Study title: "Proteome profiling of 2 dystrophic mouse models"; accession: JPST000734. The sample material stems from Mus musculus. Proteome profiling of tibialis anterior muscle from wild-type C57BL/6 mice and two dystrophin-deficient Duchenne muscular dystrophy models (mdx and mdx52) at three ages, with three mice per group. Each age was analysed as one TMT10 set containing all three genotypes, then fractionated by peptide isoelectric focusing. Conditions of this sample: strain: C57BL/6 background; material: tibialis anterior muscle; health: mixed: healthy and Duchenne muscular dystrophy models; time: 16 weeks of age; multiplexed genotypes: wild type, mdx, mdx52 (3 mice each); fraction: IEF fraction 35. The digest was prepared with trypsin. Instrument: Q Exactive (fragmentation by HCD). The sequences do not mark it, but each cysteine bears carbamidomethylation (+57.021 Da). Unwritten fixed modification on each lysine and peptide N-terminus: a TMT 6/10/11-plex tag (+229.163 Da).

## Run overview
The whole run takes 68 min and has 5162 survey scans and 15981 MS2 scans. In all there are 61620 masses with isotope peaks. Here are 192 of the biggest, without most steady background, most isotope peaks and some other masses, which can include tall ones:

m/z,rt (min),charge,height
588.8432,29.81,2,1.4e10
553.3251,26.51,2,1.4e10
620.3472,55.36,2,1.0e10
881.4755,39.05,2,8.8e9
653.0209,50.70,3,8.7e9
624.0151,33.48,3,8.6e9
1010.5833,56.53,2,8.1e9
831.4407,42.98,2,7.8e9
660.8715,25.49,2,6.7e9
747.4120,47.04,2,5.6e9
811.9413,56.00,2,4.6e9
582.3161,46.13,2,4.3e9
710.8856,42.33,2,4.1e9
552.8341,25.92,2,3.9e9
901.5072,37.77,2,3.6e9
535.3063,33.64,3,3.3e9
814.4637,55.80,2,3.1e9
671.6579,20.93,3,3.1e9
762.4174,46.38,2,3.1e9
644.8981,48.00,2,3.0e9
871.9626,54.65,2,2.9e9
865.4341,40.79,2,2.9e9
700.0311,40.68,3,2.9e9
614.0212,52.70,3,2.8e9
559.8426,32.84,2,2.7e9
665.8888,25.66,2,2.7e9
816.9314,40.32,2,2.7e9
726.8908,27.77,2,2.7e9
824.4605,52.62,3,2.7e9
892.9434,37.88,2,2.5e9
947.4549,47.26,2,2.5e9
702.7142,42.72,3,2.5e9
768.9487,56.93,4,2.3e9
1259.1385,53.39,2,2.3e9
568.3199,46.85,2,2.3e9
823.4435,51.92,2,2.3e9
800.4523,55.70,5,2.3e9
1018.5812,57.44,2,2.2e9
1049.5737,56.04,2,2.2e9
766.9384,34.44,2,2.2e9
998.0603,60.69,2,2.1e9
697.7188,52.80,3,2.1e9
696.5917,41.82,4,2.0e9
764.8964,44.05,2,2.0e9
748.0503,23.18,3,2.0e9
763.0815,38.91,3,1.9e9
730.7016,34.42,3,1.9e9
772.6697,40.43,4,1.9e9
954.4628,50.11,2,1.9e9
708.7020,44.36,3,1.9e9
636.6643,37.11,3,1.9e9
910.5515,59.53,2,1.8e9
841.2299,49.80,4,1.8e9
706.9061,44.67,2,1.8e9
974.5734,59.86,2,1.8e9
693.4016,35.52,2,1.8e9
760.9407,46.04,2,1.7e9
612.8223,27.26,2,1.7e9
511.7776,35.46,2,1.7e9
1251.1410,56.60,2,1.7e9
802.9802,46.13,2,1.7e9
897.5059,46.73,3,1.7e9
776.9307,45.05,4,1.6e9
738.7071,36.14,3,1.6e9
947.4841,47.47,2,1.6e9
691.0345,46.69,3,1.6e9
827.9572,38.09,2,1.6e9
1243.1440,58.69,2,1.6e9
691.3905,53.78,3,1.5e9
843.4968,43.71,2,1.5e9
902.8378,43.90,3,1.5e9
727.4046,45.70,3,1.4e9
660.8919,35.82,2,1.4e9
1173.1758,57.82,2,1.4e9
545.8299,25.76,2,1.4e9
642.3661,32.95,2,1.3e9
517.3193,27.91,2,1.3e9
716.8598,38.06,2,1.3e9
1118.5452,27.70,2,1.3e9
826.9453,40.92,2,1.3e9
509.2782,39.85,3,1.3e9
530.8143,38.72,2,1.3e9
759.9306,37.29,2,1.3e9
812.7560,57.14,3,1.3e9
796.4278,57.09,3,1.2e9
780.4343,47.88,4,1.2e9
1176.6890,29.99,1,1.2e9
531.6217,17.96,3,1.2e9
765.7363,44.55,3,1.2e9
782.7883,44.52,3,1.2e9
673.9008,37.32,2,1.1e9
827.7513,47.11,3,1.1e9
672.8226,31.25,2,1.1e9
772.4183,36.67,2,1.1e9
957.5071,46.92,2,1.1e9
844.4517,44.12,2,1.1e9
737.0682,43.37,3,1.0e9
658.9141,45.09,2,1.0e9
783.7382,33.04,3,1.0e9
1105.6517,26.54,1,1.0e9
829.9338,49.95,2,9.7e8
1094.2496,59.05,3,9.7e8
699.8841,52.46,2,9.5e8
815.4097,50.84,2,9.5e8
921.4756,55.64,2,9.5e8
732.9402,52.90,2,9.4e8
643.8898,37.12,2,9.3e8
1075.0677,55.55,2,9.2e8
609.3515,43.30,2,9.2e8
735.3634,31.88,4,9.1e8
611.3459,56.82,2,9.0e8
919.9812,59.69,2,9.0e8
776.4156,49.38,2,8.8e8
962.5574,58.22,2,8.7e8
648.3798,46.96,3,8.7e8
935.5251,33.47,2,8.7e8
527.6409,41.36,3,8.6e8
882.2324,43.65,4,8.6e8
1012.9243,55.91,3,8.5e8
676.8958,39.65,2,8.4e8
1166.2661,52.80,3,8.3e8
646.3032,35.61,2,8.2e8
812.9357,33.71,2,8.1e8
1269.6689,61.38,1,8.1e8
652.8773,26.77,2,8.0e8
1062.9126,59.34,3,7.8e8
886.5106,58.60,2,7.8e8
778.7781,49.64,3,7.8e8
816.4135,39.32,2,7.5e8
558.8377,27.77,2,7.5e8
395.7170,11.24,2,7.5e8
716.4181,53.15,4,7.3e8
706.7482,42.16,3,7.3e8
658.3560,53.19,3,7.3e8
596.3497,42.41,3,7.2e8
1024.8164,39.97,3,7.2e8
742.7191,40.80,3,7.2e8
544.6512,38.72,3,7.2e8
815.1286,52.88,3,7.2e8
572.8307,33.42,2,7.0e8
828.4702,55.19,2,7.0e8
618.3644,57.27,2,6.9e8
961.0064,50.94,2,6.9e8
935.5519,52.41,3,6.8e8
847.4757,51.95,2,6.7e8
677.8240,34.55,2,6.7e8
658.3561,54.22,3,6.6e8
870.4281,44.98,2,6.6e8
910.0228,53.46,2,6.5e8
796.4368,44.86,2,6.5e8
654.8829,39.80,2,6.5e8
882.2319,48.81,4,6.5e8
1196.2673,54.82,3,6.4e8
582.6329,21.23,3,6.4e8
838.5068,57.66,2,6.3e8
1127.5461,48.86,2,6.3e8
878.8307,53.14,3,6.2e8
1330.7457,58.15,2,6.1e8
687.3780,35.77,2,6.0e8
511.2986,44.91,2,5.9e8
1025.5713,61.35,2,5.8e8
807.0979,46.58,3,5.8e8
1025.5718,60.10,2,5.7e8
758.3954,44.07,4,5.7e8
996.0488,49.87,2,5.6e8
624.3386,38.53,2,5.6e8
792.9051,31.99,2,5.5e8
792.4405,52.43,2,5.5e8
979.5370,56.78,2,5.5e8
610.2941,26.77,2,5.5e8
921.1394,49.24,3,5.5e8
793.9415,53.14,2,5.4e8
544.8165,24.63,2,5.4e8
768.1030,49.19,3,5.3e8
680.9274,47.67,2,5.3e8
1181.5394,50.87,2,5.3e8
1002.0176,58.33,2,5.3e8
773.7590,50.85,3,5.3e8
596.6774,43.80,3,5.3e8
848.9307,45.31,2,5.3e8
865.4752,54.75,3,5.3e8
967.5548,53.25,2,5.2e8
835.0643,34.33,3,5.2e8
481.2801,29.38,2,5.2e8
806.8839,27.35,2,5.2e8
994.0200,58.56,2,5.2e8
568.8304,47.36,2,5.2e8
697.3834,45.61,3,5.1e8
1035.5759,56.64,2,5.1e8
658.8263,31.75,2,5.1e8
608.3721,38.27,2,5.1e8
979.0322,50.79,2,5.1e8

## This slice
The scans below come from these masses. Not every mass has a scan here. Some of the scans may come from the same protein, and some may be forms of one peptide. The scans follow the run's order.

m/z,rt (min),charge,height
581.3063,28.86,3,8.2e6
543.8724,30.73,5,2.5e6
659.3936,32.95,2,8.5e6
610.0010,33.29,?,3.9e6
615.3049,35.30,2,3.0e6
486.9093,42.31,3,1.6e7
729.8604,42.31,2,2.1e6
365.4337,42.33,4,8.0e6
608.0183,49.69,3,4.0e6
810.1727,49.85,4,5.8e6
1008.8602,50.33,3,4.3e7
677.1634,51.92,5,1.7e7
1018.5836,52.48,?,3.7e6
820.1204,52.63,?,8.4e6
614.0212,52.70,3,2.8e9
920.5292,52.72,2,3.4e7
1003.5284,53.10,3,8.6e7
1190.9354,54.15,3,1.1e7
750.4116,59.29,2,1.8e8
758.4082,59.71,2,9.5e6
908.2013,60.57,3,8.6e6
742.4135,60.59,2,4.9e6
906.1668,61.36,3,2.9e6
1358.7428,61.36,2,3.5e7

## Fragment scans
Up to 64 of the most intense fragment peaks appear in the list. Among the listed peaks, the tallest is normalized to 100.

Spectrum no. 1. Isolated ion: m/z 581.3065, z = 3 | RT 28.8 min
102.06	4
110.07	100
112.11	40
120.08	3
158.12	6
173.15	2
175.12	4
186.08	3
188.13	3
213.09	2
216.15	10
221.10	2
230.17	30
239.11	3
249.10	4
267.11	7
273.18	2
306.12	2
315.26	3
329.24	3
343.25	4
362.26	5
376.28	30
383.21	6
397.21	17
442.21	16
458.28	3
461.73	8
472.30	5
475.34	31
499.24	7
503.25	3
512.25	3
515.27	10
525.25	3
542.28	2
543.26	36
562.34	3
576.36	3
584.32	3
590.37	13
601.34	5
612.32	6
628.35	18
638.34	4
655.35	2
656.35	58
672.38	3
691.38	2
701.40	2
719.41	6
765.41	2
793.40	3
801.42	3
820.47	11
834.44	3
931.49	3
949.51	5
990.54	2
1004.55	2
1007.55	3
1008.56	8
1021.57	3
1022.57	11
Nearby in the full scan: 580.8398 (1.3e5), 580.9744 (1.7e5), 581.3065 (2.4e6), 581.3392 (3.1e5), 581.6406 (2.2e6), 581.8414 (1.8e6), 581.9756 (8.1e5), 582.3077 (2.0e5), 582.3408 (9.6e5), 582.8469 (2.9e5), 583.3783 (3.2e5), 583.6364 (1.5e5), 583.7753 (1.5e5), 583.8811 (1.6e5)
Peak identities:
376.28  y1
475.34  y2
590.37  y3
719.41  y4
820.47  y5
949.51  y6
442.21  b2
543.26  b3
656.35  b4
793.40  b5
397.21  b5²⁺
461.73  b6²⁺
512.25  b7²⁺
701.40  y4-H2O
931.49  y6-H2O
525.25  b3-H2O
638.34  b4-H2O
503.25  b7-H2O²⁺
515.27  a3
628.35  a4
765.41  a5
239.11  int HE-CO
249.10  int HE-H2O
267.11  int HE
102.06  E immonium
110.07  H immonium
230.17  intact tag
Shortlist:
1. DD[Dehydrated]TLHETEDVK (confidence 45%)
2. D[Dehydrated]DTLHETEDVK (confidence 45%)
The site of the modification is ambiguous.
From: Cytochrome b-c1 complex subunit 7 (Uqcrb, Q9D855)

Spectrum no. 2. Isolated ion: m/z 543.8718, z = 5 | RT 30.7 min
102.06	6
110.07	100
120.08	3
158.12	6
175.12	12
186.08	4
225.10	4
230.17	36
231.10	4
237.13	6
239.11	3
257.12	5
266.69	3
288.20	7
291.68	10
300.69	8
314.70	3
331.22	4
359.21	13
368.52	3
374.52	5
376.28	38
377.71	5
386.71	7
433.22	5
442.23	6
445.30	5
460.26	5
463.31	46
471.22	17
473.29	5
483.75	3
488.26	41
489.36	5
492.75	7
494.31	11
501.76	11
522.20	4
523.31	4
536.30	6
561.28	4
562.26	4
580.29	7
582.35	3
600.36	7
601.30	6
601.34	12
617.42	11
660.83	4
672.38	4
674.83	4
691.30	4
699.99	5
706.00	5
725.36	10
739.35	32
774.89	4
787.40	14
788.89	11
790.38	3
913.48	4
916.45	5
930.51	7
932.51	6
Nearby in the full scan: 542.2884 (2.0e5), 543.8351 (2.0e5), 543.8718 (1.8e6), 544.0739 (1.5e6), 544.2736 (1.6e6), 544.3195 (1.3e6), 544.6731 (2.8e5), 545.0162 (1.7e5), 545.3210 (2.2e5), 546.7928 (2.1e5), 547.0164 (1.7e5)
Peak identities:
376.28  y1
463.31  y2
600.36  y3
300.69  y3²⁺
386.71  y5²⁺
501.76  y7²⁺
359.21  b1
488.26  b2
601.34  b3
672.38  b4
787.40  b5
916.45  b6
601.30  b8²⁺
674.83  b9²⁺
739.35  b10²⁺
788.89  b11²⁺
706.00  b16³⁺
445.30  y2-H2O
582.35  y3-H2O
291.68  y3-H2O²⁺
377.71  y5-H2O²⁺
442.23  y6-H2O²⁺
492.75  y7-H2O²⁺
561.28  y8-H2O²⁺
331.22  a1
460.26  a2
225.10  int HS
231.10  int TE
237.13  int VH
239.11  int HT
433.22  int ERF
562.26  int EERF
102.06  E immonium
110.07  H immonium
120.08  F immonium
230.17  intact tag
Shortlist:
1. EEIADEERFEVHTEGDHSK (confidence 99%)
From: Myomesin 2 (Myom2, Q14BI5)

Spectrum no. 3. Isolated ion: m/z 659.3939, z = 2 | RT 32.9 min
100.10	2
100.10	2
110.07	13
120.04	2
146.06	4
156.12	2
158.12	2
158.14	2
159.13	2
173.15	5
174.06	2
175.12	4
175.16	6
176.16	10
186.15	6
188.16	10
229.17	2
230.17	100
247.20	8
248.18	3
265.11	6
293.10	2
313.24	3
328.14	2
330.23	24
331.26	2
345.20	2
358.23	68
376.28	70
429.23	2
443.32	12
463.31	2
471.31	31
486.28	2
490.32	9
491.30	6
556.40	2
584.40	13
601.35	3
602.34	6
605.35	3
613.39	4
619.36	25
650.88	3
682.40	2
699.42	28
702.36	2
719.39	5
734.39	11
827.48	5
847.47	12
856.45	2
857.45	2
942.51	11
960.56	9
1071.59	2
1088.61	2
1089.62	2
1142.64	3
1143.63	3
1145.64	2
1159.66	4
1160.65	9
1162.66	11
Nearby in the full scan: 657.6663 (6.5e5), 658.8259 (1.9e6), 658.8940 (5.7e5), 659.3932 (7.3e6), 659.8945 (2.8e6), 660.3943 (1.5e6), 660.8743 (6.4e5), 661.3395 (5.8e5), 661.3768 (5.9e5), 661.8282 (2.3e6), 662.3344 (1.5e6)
Peak identities:
376.28  y1
491.30  y2
619.36  y3
734.39  y4
847.47  y5
960.56  y6
358.23  b1
471.31  b2
584.40  b3
699.42  b4
827.48  b5
942.51  b6
601.35  y3-H2O
602.34  y3-NH3
682.40  b4-NH3
330.23  a1
443.32  a2
556.40  a3
650.88  p-NH3²⁺
230.17  intact tag
Shortlist:
1. QIIDQDK (confidence 99%)
From: Tight junction protein 1 (Tjp1, P39447)

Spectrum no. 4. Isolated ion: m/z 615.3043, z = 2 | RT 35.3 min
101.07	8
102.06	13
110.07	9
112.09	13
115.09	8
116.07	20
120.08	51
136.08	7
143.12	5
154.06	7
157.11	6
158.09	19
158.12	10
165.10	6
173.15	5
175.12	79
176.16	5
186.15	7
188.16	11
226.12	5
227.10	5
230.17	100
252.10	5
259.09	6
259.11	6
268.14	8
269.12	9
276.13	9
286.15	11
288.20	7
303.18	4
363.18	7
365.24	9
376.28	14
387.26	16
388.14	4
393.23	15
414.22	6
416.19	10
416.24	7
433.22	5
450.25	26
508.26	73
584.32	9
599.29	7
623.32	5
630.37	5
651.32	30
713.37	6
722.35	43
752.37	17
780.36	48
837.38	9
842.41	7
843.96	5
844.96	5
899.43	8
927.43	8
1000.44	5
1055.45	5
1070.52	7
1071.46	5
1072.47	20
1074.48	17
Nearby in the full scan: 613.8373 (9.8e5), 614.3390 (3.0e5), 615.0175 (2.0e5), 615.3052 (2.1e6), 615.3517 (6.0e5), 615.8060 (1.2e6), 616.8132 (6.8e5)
Peak identities:
175.12  y1
303.18  y2
450.25  y3
722.35  y5
837.38  y6
393.23  b1
508.26  b2
651.32  b3
780.36  b4
927.43  b5
157.11  y1-H2O
158.09  y1-NH3
286.15  y2-NH3
433.22  y3-NH3
365.24  a1
623.32  a3
752.37  a4
899.43  a5
259.09  int DE[Methyl]
276.13  int FQ
388.14  int DE[Methyl]E
101.07  Q immonium
102.06  E immonium
112.09  R-NH3 immonium
120.08  F immonium
136.08  Y immonium
230.17  intact tag
Shortlist:
1. YDE[Methyl]EFQR (confidence 90%)
From: Exportin-2 (Cse1l, Q9ERK4)

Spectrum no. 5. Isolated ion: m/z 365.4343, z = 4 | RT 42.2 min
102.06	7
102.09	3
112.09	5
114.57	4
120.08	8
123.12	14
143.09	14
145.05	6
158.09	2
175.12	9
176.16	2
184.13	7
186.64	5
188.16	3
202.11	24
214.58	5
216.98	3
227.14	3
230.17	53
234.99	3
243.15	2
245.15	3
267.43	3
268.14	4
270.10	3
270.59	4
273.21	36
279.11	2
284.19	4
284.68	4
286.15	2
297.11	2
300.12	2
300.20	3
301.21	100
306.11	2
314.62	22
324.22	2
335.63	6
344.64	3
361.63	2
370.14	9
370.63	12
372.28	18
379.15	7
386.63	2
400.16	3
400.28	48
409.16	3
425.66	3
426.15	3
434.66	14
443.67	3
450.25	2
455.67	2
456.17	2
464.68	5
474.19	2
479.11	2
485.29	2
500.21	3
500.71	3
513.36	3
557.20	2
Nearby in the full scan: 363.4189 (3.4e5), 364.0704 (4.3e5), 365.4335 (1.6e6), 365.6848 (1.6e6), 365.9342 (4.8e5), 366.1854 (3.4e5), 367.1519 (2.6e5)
Peak identities:
175.12  y1
450.25  y3
344.64  y5²⁺
409.16  y6²⁺
301.21  b1
400.28  b2
513.36  b3
158.09  y1-NH3
286.15  y2-NH3
300.12  y4-H2O²⁺
335.63  y5-H2O²⁺
400.16  y6-H2O²⁺
464.68  y7-H2O²⁺
273.21  a1
372.28  a2
102.06  E immonium
112.09  R-NH3 immonium
120.08  F immonium
230.17  intact tag
Shortlist:
1. AVLEEAEFQR + a calcium ion in place of two protons (+37.947 Da) (site open) (confidence 90%)
From: Myomesin 2 (Myom2, Q14BI5)

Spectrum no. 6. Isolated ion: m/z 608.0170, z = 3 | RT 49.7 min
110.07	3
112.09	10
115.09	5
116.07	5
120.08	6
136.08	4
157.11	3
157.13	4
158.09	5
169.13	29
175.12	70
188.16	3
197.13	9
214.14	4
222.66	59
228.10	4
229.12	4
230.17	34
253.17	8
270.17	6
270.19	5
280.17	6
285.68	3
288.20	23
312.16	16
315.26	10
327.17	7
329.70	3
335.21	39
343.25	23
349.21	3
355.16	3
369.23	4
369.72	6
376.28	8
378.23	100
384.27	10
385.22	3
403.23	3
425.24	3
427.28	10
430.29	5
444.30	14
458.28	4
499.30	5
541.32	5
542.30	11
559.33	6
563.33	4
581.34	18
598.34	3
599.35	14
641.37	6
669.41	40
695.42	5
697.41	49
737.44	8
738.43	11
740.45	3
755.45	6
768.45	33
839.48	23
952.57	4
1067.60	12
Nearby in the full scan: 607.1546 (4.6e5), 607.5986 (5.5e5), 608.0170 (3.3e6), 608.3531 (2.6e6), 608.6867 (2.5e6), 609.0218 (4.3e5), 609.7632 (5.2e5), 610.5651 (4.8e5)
Peak identities:
175.12  y1
444.30  y3
222.66  y3²⁺
559.33  y4
280.17  y4²⁺
329.70  y5²⁺
755.45  y6
378.23  y6²⁺
563.33  y10²⁺
343.25  b1
430.29  b2
598.34  b4
697.41  b5
768.45  b6
839.48  b7
952.57  b8
1067.60  b9
157.11  y1-H2O
158.09  y1-NH3
427.28  y3-NH3
214.14  y3-NH3²⁺
541.32  y4-H2O
542.30  y4-NH3
641.37  y5-NH3
737.44  y6-H2O
738.43  y6-NH3
369.23  y6-H2O²⁺
369.72  y6-NH3²⁺
315.26  a1
669.41  a5
740.45  a6
169.13  int PV-CO
197.13  int PV
229.12  int LD
270.19  int LR
312.16  int DPV
355.16  int SD[Dehydrated]AV
385.22  int DLR
425.24  int LDPV
581.34  int PVDLR
112.09  R-NH3 immonium
230.17  intact tag
Shortlist:
1. ISD[Dehydrated]AVAALDPVDLRR (confidence 85%)
2. something else (confidence 15%)
From: Myomesin 2 (Myom2, Q14BI5)

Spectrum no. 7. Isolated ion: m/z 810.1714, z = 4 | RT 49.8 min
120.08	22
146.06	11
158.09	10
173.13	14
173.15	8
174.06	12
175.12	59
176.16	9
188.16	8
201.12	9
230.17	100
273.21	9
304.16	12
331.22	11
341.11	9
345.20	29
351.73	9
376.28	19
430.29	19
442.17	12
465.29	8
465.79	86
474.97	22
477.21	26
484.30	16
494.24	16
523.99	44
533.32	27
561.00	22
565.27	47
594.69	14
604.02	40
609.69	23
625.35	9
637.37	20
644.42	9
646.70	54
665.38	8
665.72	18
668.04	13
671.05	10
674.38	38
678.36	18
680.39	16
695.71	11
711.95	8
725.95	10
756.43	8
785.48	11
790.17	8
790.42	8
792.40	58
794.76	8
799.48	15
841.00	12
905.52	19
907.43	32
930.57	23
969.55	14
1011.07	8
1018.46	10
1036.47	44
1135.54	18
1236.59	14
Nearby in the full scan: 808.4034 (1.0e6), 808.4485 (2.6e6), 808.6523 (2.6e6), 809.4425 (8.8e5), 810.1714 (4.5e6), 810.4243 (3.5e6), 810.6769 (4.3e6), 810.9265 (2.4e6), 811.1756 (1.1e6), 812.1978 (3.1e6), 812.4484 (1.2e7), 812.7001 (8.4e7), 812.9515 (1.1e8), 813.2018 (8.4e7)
Peak identities:
175.12  y1
304.16  y2
494.24  y3
565.27  y4
678.36  y5
792.40  y6
907.43  y7
1036.47  y8
1135.54  y9
1236.59  y10
345.20  b1
351.73  b2²⁺
930.57  b4
465.79  b4²⁺
644.42  b5²⁺
725.95  b6²⁺
484.30  b6³⁺
799.48  b7²⁺
533.32  b7³⁺
625.35  b9³⁺
668.04  b10³⁺
158.09  y1-NH3
477.21  y3-NH3
1018.46  y8-H2O
173.13  int TV-CO
201.12  int TV
120.08  F immonium
230.17  intact tag
Shortlist:
1. DKLDKYFM[Oxidation]EQTVEDNLAW[Trp->Kynurenin]ER (confidence 90%)
From: Myomesin 2 (Myom2, Q14BI5)

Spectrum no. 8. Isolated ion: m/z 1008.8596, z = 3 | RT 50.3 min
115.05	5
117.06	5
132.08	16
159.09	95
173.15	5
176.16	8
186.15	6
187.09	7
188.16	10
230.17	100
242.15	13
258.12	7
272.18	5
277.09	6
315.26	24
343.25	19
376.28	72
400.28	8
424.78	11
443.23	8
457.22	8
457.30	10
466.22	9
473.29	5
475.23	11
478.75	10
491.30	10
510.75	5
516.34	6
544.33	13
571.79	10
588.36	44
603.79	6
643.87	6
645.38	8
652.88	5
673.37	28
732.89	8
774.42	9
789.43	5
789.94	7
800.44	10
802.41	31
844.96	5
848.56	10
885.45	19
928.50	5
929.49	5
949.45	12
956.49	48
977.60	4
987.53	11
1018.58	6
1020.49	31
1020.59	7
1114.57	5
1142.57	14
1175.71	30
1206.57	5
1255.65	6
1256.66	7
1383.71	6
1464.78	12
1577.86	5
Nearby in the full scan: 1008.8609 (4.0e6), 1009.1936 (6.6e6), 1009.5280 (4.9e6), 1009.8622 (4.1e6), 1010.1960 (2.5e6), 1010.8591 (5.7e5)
Peak identities:
376.28  y1
491.30  y2
848.56  y3
424.78  y3²⁺
977.60  y4
1175.71  y6
588.36  y6²⁺
652.88  y7²⁺
1464.78  y8
732.89  y8²⁺
1577.86  y9
789.43  y9²⁺
343.25  b1
400.28  b2
457.30  b3
544.33  b4
673.37  b5
802.41  b6
949.45  b7
1020.49  b8
1206.57  b9
473.29  y2-H2O
643.87  y7-H2O²⁺
844.96  y10-NH3²⁺
885.45  b7-CH4SO
956.49  b8-CH4SO
1142.57  b9-CH4SO
1255.65  b10-CH4SO
1383.71  b11-CH4SO
315.26  a1
516.34  a4
645.38  a5
774.42  a6
987.53  p-CH4SO³⁺
242.15  int LQ
258.12  int AW
277.09  int EM[Oxidation]
800.44  int PTEKD
159.09  W immonium
230.17  intact tag
789.94  y9²⁺ iso1
1256.66  b10-CH4SO iso1
Shortlist:
1. IGGSEEM[Oxidation]AWLQICEPTEKDK (confidence 99%)
From: Myomesin 2 (Myom2, Q14BI5)

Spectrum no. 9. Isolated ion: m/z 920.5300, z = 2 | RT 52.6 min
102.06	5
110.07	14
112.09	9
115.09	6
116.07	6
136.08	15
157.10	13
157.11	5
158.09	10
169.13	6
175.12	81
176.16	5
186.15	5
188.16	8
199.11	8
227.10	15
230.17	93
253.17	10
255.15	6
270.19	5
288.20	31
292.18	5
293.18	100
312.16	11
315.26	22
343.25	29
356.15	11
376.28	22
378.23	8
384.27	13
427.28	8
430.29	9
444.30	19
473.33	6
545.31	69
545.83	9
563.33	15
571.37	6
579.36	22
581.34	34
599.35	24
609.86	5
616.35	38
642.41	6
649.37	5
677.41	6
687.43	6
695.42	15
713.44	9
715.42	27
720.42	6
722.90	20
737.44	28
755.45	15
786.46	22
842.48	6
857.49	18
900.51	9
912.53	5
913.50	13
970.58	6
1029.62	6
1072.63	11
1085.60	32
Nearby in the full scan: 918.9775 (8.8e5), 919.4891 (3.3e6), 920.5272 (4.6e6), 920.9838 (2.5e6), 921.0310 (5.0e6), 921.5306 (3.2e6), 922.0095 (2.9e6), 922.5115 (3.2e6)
Against scan 6, this peptide measures about 18.02 Da heavier. Recurring here: that scan's b1, b2, y1, y3 and y6. Shifted by that mass: that scan's b4 to 616.35, b5 to 715.42, b6 to 786.46, b7 to 857.49, b8 to 970.58.
Peak identities:
175.12  y1
444.30  y3
755.45  y6
343.25  b1
430.29  b2
545.31  b3
616.35  b4
715.42  b5
786.46  b6
857.49  b7
970.58  b8
1085.60  b9
157.11  y1-H2O
158.09  y1-NH3
427.28  y3-NH3
737.44  y6-H2O
315.26  a1
687.43  a5
270.19  int LR
312.16  int DPV
581.34  int PVDLR
112.09  R-NH3 immonium
230.17  intact tag
Shortlist:
1. ISDAVAALDPVDLRR (confidence 98%)
From: Myomesin 2 (Myom2, Q14BI5)

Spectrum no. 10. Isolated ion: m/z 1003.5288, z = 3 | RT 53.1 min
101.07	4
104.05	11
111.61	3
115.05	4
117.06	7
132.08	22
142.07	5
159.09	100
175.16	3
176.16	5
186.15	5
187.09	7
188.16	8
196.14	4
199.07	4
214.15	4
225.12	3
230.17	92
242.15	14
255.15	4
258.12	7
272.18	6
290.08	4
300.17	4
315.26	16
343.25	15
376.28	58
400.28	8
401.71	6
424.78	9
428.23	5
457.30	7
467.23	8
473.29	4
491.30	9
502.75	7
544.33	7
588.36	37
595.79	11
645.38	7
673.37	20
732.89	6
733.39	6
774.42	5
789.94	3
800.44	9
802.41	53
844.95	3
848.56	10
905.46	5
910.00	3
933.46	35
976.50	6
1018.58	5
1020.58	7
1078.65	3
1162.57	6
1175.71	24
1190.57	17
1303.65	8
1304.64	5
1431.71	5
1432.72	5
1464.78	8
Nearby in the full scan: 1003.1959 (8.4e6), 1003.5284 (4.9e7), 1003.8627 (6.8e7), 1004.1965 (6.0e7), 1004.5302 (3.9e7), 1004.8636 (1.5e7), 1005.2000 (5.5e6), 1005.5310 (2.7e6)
Against scan 8, the neutral mass is about 15.99 Da lighter. Shared peaks include scan 8's y1, y2, y3, y3²⁺, y6, y6²⁺, y8 and y8²⁺. Moved by the same mass: that scan's b7 to 933.46, b9 to 1190.57.
Peak identities:
376.28  y1
491.30  y2
848.56  y3
424.78  y3²⁺
1078.65  y5
1175.71  y6
588.36  y6²⁺
1464.78  y8
732.89  y8²⁺
910.00  y11²⁺
343.25  b1
400.28  b2
457.30  b3
544.33  b4
673.37  b5
802.41  b6
933.46  b7
1190.57  b9
1303.65  b10
1431.71  b11
473.29  y2-H2O
844.95  y10-NH3²⁺
315.26  a1
645.38  a5
774.42  a6
905.46  a7
1162.57  a9
214.15  int LQ-CO
242.15  int LQ
258.12  int AW
272.18  int WL-CO
290.08  int CE
300.17  int WL
428.23  int WLQ
800.44  int PTEKD
101.07  Q immonium
104.05  M immonium
159.09  W immonium
230.17  intact tag
733.39  y8²⁺ iso1
1432.72  b11 iso1
Shortlist:
1. IGGSEEMAWLQICEPTEKDK (confidence 99%)
From: Myomesin 2 (Myom2, Q14BI5)

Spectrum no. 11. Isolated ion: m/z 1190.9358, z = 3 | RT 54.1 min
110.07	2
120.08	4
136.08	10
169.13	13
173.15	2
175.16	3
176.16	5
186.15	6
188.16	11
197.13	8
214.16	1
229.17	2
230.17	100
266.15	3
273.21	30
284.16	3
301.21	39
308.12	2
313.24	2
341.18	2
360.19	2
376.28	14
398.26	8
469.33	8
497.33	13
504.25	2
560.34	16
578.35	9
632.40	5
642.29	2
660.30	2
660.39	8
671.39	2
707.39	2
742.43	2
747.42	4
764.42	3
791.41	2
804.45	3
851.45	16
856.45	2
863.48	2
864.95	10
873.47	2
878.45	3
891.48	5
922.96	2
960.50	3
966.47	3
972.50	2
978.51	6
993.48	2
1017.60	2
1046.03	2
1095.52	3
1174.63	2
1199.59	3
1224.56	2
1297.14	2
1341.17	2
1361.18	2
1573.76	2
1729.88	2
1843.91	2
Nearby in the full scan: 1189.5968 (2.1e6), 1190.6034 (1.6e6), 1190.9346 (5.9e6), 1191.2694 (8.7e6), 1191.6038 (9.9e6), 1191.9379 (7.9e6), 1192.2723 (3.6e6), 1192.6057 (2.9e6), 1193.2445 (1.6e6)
Peak identities:
376.28  y1
578.35  y2
707.39  y3
764.42  y4
851.45  y5
966.47  y6
1095.52  y7
1224.56  y8
791.41  y9²⁺
864.95  y10²⁺
1843.91  y11
1297.14  y18²⁺
301.21  b1
398.26  b2
497.33  b3
660.39  b4
747.42  b5
804.45  b6
891.48  b7
978.51  b8
1174.63  b10
560.34  y2-H2O
873.47  b7-H2O
960.50  b8-H2O
273.21  a1
469.33  a3
632.40  a4
863.48  a7
169.13  int PV-CO
197.13  int PV
266.15  int SPV-H2O
284.16  int SPV
308.12  int YSG
341.18  int PVSG
360.19  int PVY
504.25  int PVYSG
120.08  F immonium
136.08  Y immonium
230.17  intact tag
Shortlist:
1. APVYSGSSPVSGYFVDFKEEDSGEW[Oxidation]K (confidence 90%)
From: Myomesin 2 (Myom2, Q14BI5)

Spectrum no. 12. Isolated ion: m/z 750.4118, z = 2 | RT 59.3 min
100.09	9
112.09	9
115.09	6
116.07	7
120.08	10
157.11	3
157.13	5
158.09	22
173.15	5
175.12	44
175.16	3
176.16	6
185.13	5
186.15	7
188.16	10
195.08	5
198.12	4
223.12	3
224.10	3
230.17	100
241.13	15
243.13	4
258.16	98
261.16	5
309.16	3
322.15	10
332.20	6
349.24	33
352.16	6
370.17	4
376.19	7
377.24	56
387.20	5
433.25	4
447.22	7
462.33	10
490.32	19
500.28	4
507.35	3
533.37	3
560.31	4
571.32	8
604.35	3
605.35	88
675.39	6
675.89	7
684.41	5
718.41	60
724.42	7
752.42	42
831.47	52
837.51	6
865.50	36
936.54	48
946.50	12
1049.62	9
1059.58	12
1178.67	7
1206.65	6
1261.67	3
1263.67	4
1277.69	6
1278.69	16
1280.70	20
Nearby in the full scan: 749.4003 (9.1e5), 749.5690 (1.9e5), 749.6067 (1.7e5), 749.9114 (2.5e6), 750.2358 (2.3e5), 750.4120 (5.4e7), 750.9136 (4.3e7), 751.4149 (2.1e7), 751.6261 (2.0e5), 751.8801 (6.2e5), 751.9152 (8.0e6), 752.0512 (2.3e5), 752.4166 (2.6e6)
Peak identities:
175.12  y1
322.15  y2
377.24  b1
490.32  b2
605.35  b3
752.42  b4
865.50  b5
936.54  b6
1049.62  b7
1178.67  b8
157.11  y1-H2O
158.09  y1-NH3
258.16  y2-CH4SO
387.20  y3-CH4SO
500.28  y4-CH4SO
571.32  y5-CH4SO
309.16  y5-H2O²⁺
684.41  y6-CH4SO
831.47  y7-CH4SO
946.50  y8-CH4SO
1059.58  y9-CH4SO
349.24  a1
462.33  a2
724.42  a4
837.51  a5
718.41  p-CH4SO²⁺
157.13  int LA-CO
185.13  int LA
243.13  int IE
261.16  int FL
332.20  int FLA
376.19  int IDF
447.22  int DFLA
112.09  R-NH3 immonium
120.08  F immonium
230.17  intact tag
Shortlist:
1. FIDFLAIEM[Oxidation]R (confidence 99%)
From: Laminin subunit alpha-2 (Lama2, Q60675)

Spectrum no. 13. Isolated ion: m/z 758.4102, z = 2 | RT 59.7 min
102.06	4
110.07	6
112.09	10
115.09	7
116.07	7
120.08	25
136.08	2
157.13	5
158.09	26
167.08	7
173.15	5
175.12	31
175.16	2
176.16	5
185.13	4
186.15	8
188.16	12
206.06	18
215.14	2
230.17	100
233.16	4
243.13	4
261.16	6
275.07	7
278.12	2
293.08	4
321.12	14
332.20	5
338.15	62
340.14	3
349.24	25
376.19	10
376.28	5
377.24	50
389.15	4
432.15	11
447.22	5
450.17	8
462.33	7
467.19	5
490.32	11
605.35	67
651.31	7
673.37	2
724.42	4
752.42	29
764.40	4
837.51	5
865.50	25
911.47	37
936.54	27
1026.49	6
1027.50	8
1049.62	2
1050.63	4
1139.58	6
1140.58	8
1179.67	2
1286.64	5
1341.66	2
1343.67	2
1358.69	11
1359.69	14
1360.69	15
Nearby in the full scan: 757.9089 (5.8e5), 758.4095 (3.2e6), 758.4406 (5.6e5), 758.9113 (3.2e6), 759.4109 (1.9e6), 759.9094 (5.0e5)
Compared with scan 12, the neutral mass is about 16.00 Da heavier. Shared peaks include scan 12's b1, b2, b3, b4, b5, b6, b7 and y1. Moved by the same mass: scan 12's y2 to 338.15.
Peak identities:
175.12  y1
338.15  y2
467.19  y3
651.31  y5
764.40  y6
911.47  y7
1026.49  y8
1139.58  y9
377.24  b1
490.32  b2
605.35  b3
752.42  b4
865.50  b5
936.54  b6
1049.62  b7
158.09  y1-NH3
321.12  y2-NH3
450.17  y3-NH3
349.24  a1
462.33  a2
724.42  a4
837.51  a5
157.13  int LA-CO
185.13  int LA
215.14  int IE-CO
233.16  int FL-CO
243.13  int IE
261.16  int FL
275.07  int EM[Dioxidation]-H2O
293.08  int EM[Dioxidation]
332.20  int FLA
376.19  int IDF
447.22  int DFLA
102.06  E immonium
112.09  R-NH3 immonium
120.08  F immonium
230.17  intact tag
1140.58  y9 iso1
Shortlist:
1. FIDFLAIEM[Dioxidation]R (confidence 90%)
From: Laminin subunit alpha-2 (Lama2, Q60675)

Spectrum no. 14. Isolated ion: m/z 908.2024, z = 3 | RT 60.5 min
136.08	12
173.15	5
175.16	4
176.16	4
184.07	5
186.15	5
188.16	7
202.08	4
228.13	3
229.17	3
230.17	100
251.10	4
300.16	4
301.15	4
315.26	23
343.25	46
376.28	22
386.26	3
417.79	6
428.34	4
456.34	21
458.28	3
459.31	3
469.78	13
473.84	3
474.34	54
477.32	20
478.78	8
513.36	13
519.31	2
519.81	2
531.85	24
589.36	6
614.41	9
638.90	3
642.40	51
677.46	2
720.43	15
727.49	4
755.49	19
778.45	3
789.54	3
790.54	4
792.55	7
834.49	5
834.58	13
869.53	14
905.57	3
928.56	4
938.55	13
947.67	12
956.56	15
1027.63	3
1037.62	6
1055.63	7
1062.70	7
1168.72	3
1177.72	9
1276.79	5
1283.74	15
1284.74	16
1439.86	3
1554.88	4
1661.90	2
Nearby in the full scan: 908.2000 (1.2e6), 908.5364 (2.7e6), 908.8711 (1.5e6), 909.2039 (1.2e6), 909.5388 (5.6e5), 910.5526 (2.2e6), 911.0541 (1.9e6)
Peak identities:
376.28  y1
477.32  y2
834.58  y3
417.79  y3²⁺
947.67  y4
474.34  y4²⁺
1062.70  y5
531.85  y5²⁺
1177.72  y6
589.36  y6²⁺
1276.79  y7
638.90  y7²⁺
1439.86  y8
720.43  y8²⁺
1554.88  y9
834.49  y10²⁺
343.25  b1
456.34  b2
513.36  b3
642.40  b4
755.49  b5
869.53  b6
956.56  b7
1055.63  b8
1168.72  b9
1283.74  b10
459.31  y2-H2O
938.55  b7-H2O
1037.62  b8-H2O
315.26  a1
428.34  a2
614.41  a4
727.49  a5
928.56  a7
1027.63  a8
184.07  int NS-H2O
202.08  int NS
228.13  int IN
300.16  int LGE
301.15  int NSV
136.08  Y immonium
230.17  intact tag
1284.74  b10 iso1
Shortlist:
1. LLGEINSVIDYVDDIKTK (confidence 99%)
From: Laminin subunit alpha-2 (Lama2, Q60675)

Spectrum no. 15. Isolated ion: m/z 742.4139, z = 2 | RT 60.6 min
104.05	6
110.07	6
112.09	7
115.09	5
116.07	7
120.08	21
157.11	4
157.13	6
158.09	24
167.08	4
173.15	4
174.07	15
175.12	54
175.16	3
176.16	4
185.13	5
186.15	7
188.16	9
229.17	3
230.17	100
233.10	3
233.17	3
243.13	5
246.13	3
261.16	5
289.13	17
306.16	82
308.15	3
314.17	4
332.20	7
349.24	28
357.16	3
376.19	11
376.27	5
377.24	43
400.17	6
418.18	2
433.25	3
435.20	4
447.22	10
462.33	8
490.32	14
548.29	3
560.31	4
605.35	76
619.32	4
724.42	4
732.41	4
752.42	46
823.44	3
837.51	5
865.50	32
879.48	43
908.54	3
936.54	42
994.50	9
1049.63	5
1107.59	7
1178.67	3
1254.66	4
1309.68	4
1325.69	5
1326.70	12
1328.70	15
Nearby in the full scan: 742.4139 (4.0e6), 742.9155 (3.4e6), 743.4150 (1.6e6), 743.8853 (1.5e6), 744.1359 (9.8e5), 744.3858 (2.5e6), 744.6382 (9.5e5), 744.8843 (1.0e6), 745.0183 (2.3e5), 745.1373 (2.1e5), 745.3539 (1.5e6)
Against scan 12, this peptide measures about 16.00 Da lighter. The peaks in common include scan 12's b2, b3, b4, b5, b6, b7, b8 and y1. Shifted by that mass: that scan's y2 to 306.16.
Peak identities:
175.12  y1
306.16  y2
435.20  y3
548.29  y4
619.32  y5
732.41  y6
879.48  y7
994.50  y8
1107.59  y9
377.24  b1
490.32  b2
605.35  b3
752.42  b4
865.50  b5
936.54  b6
1049.63  b7
1178.67  b8
157.11  y1-H2O
158.09  y1-NH3
289.13  y2-NH3
418.18  y3-NH3
349.24  a1
462.33  a2
724.42  a4
837.51  a5
908.54  a6
157.13  int LA-CO
185.13  int LA
233.17  int FL-CO
243.13  int IE
261.16  int FL
314.17  int AIE
332.20  int FLA
376.19  int IDF
447.22  int DFLA
104.05  M immonium
112.09  R-NH3 immonium
120.08  F immonium
230.17  intact tag
Shortlist:
1. FIDFLAIEMR (confidence 99%)
From: Laminin subunit alpha-2 (Lama2, Q60675)

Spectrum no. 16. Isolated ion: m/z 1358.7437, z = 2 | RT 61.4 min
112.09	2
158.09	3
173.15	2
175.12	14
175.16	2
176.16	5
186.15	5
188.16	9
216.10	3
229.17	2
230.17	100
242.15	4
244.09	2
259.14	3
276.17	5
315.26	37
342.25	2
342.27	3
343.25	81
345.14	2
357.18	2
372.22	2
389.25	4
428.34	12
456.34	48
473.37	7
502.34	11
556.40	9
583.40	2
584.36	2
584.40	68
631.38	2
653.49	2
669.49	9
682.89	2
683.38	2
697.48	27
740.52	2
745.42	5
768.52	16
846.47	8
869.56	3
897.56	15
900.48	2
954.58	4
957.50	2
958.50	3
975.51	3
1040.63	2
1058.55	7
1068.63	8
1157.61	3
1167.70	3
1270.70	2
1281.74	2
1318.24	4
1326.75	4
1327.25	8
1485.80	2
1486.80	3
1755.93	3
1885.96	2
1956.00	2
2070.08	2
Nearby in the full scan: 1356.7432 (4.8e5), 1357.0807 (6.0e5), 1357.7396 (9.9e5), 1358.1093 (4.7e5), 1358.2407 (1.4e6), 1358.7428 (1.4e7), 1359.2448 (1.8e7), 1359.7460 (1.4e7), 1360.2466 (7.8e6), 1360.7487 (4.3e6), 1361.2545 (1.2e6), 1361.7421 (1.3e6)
Peak identities:
175.12  y1
276.17  y2
389.25  y3
502.34  y4
631.38  y5
745.42  y6
846.47  y7
975.51  y8
343.25  b1
456.34  b2
584.40  b3
697.48  b4
768.52  b5
897.56  b6
954.58  b7
1068.63  b8
1167.70  b9
1281.74  b10
158.09  y1-NH3
259.14  y2-NH3
372.22  y3-NH3
957.50  y8-H2O
1058.55  y9-CH4SO
1157.61  y10-CH4SO
1270.70  y11-CH4SO
1485.80  y13-CH4SO
1755.93  y16-CH4SO
1956.00  y18-CH4SO
315.26  a1
428.34  a2
556.40  a3
669.49  a4
740.52  a5
869.56  a6
1040.63  a8
1326.75  p-CH4SO²⁺
216.10  int NT
242.15  int IQ
244.09  int NE
345.14  int ETN
357.18  int NEL
112.09  R-NH3 immonium
230.17  intact tag
958.50  y8-H2O iso1
1327.25  p-CH4SO²⁺ iso1
1486.80  y13-CH4SO iso1
Shortlist:
1. LIQLAEGNVNTLVM[Oxidation]ETNELLTR (confidence 99%)
From: Laminin subunit alpha-2 (Lama2, Q60675)

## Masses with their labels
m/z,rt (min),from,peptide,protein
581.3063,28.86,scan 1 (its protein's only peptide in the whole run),DD[Dehydrated]TLHETEDVK (site uncertain),Uqcrb (rests on one peptide)
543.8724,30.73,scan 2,EEIADEERFEVHTEGDHSK,Myom2
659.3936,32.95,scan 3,QIIDQDK,Tjp1
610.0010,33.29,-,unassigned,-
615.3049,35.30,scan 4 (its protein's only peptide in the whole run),YDE[Methyl]EFQR,Cse1l (rests on one peptide)
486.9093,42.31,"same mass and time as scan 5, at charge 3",AVLEEAEFQR with a calcium ion in place of two protons (+37.947 Da); the site is not settled,Myom2
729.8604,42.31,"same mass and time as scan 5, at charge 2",AVLEEAEFQR + a calcium ion in place of two protons (+37.947 Da) (site open),Myom2
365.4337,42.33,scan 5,"AVLEEAEFQR and a calcium ion in place of two protons (+37.947 Da), position not fixed by the fragments",Myom2
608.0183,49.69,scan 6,ISD[Dehydrated]AVAALDPVDLRR,Myom2
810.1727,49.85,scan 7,DKLDKYFM[Oxidation]EQTVEDNLAW[Trp->Kynurenin]ER,Myom2
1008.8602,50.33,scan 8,IGGSEEM[Oxidation]AWLQICEPTEKDK,Myom2
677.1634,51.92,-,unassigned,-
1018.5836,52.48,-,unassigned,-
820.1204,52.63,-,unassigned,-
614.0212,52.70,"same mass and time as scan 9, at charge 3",ISDAVAALDPVDLRR,Myom2
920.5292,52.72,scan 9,ISDAVAALDPVDLRR,Myom2
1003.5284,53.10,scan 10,IGGSEEMAWLQICEPTEKDK,Myom2
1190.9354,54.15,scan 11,APVYSGSSPVSGYFVDFKEEDSGEW[Oxidation]K,Myom2
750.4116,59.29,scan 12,FIDFLAIEM[Oxidation]R,Lama2
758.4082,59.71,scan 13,FIDFLAIEM[Dioxidation]R,Lama2
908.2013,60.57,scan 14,LLGEINSVIDYVDDIKTK,Lama2
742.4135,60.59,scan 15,FIDFLAIEMR,Lama2
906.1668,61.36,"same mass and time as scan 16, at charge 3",LIQLAEGNVNTLVM[Oxidation]ETNELLTR,Lama2
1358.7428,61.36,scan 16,LIQLAEGNVNTLVM[Oxidation]ETNELLTR,Lama2

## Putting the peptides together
- Scans 2, 5, 6, 7, 8, 9, 10 and 11: 6 peptides of Myomesin 2 (Myom2, Q14BI5). These scans cover residues 124-143, 471-485, 835-860, 948-966, 1112-1121 and 1279-1298 of its 1463 residues.
- Scans 12, 13, 14, 15 and 16: 3 peptides of Laminin subunit alpha-2 (Lama2, Q60675). These scans cover residues 1628-1649, 1841-1858 and 2187-2196 of its 3118 residues.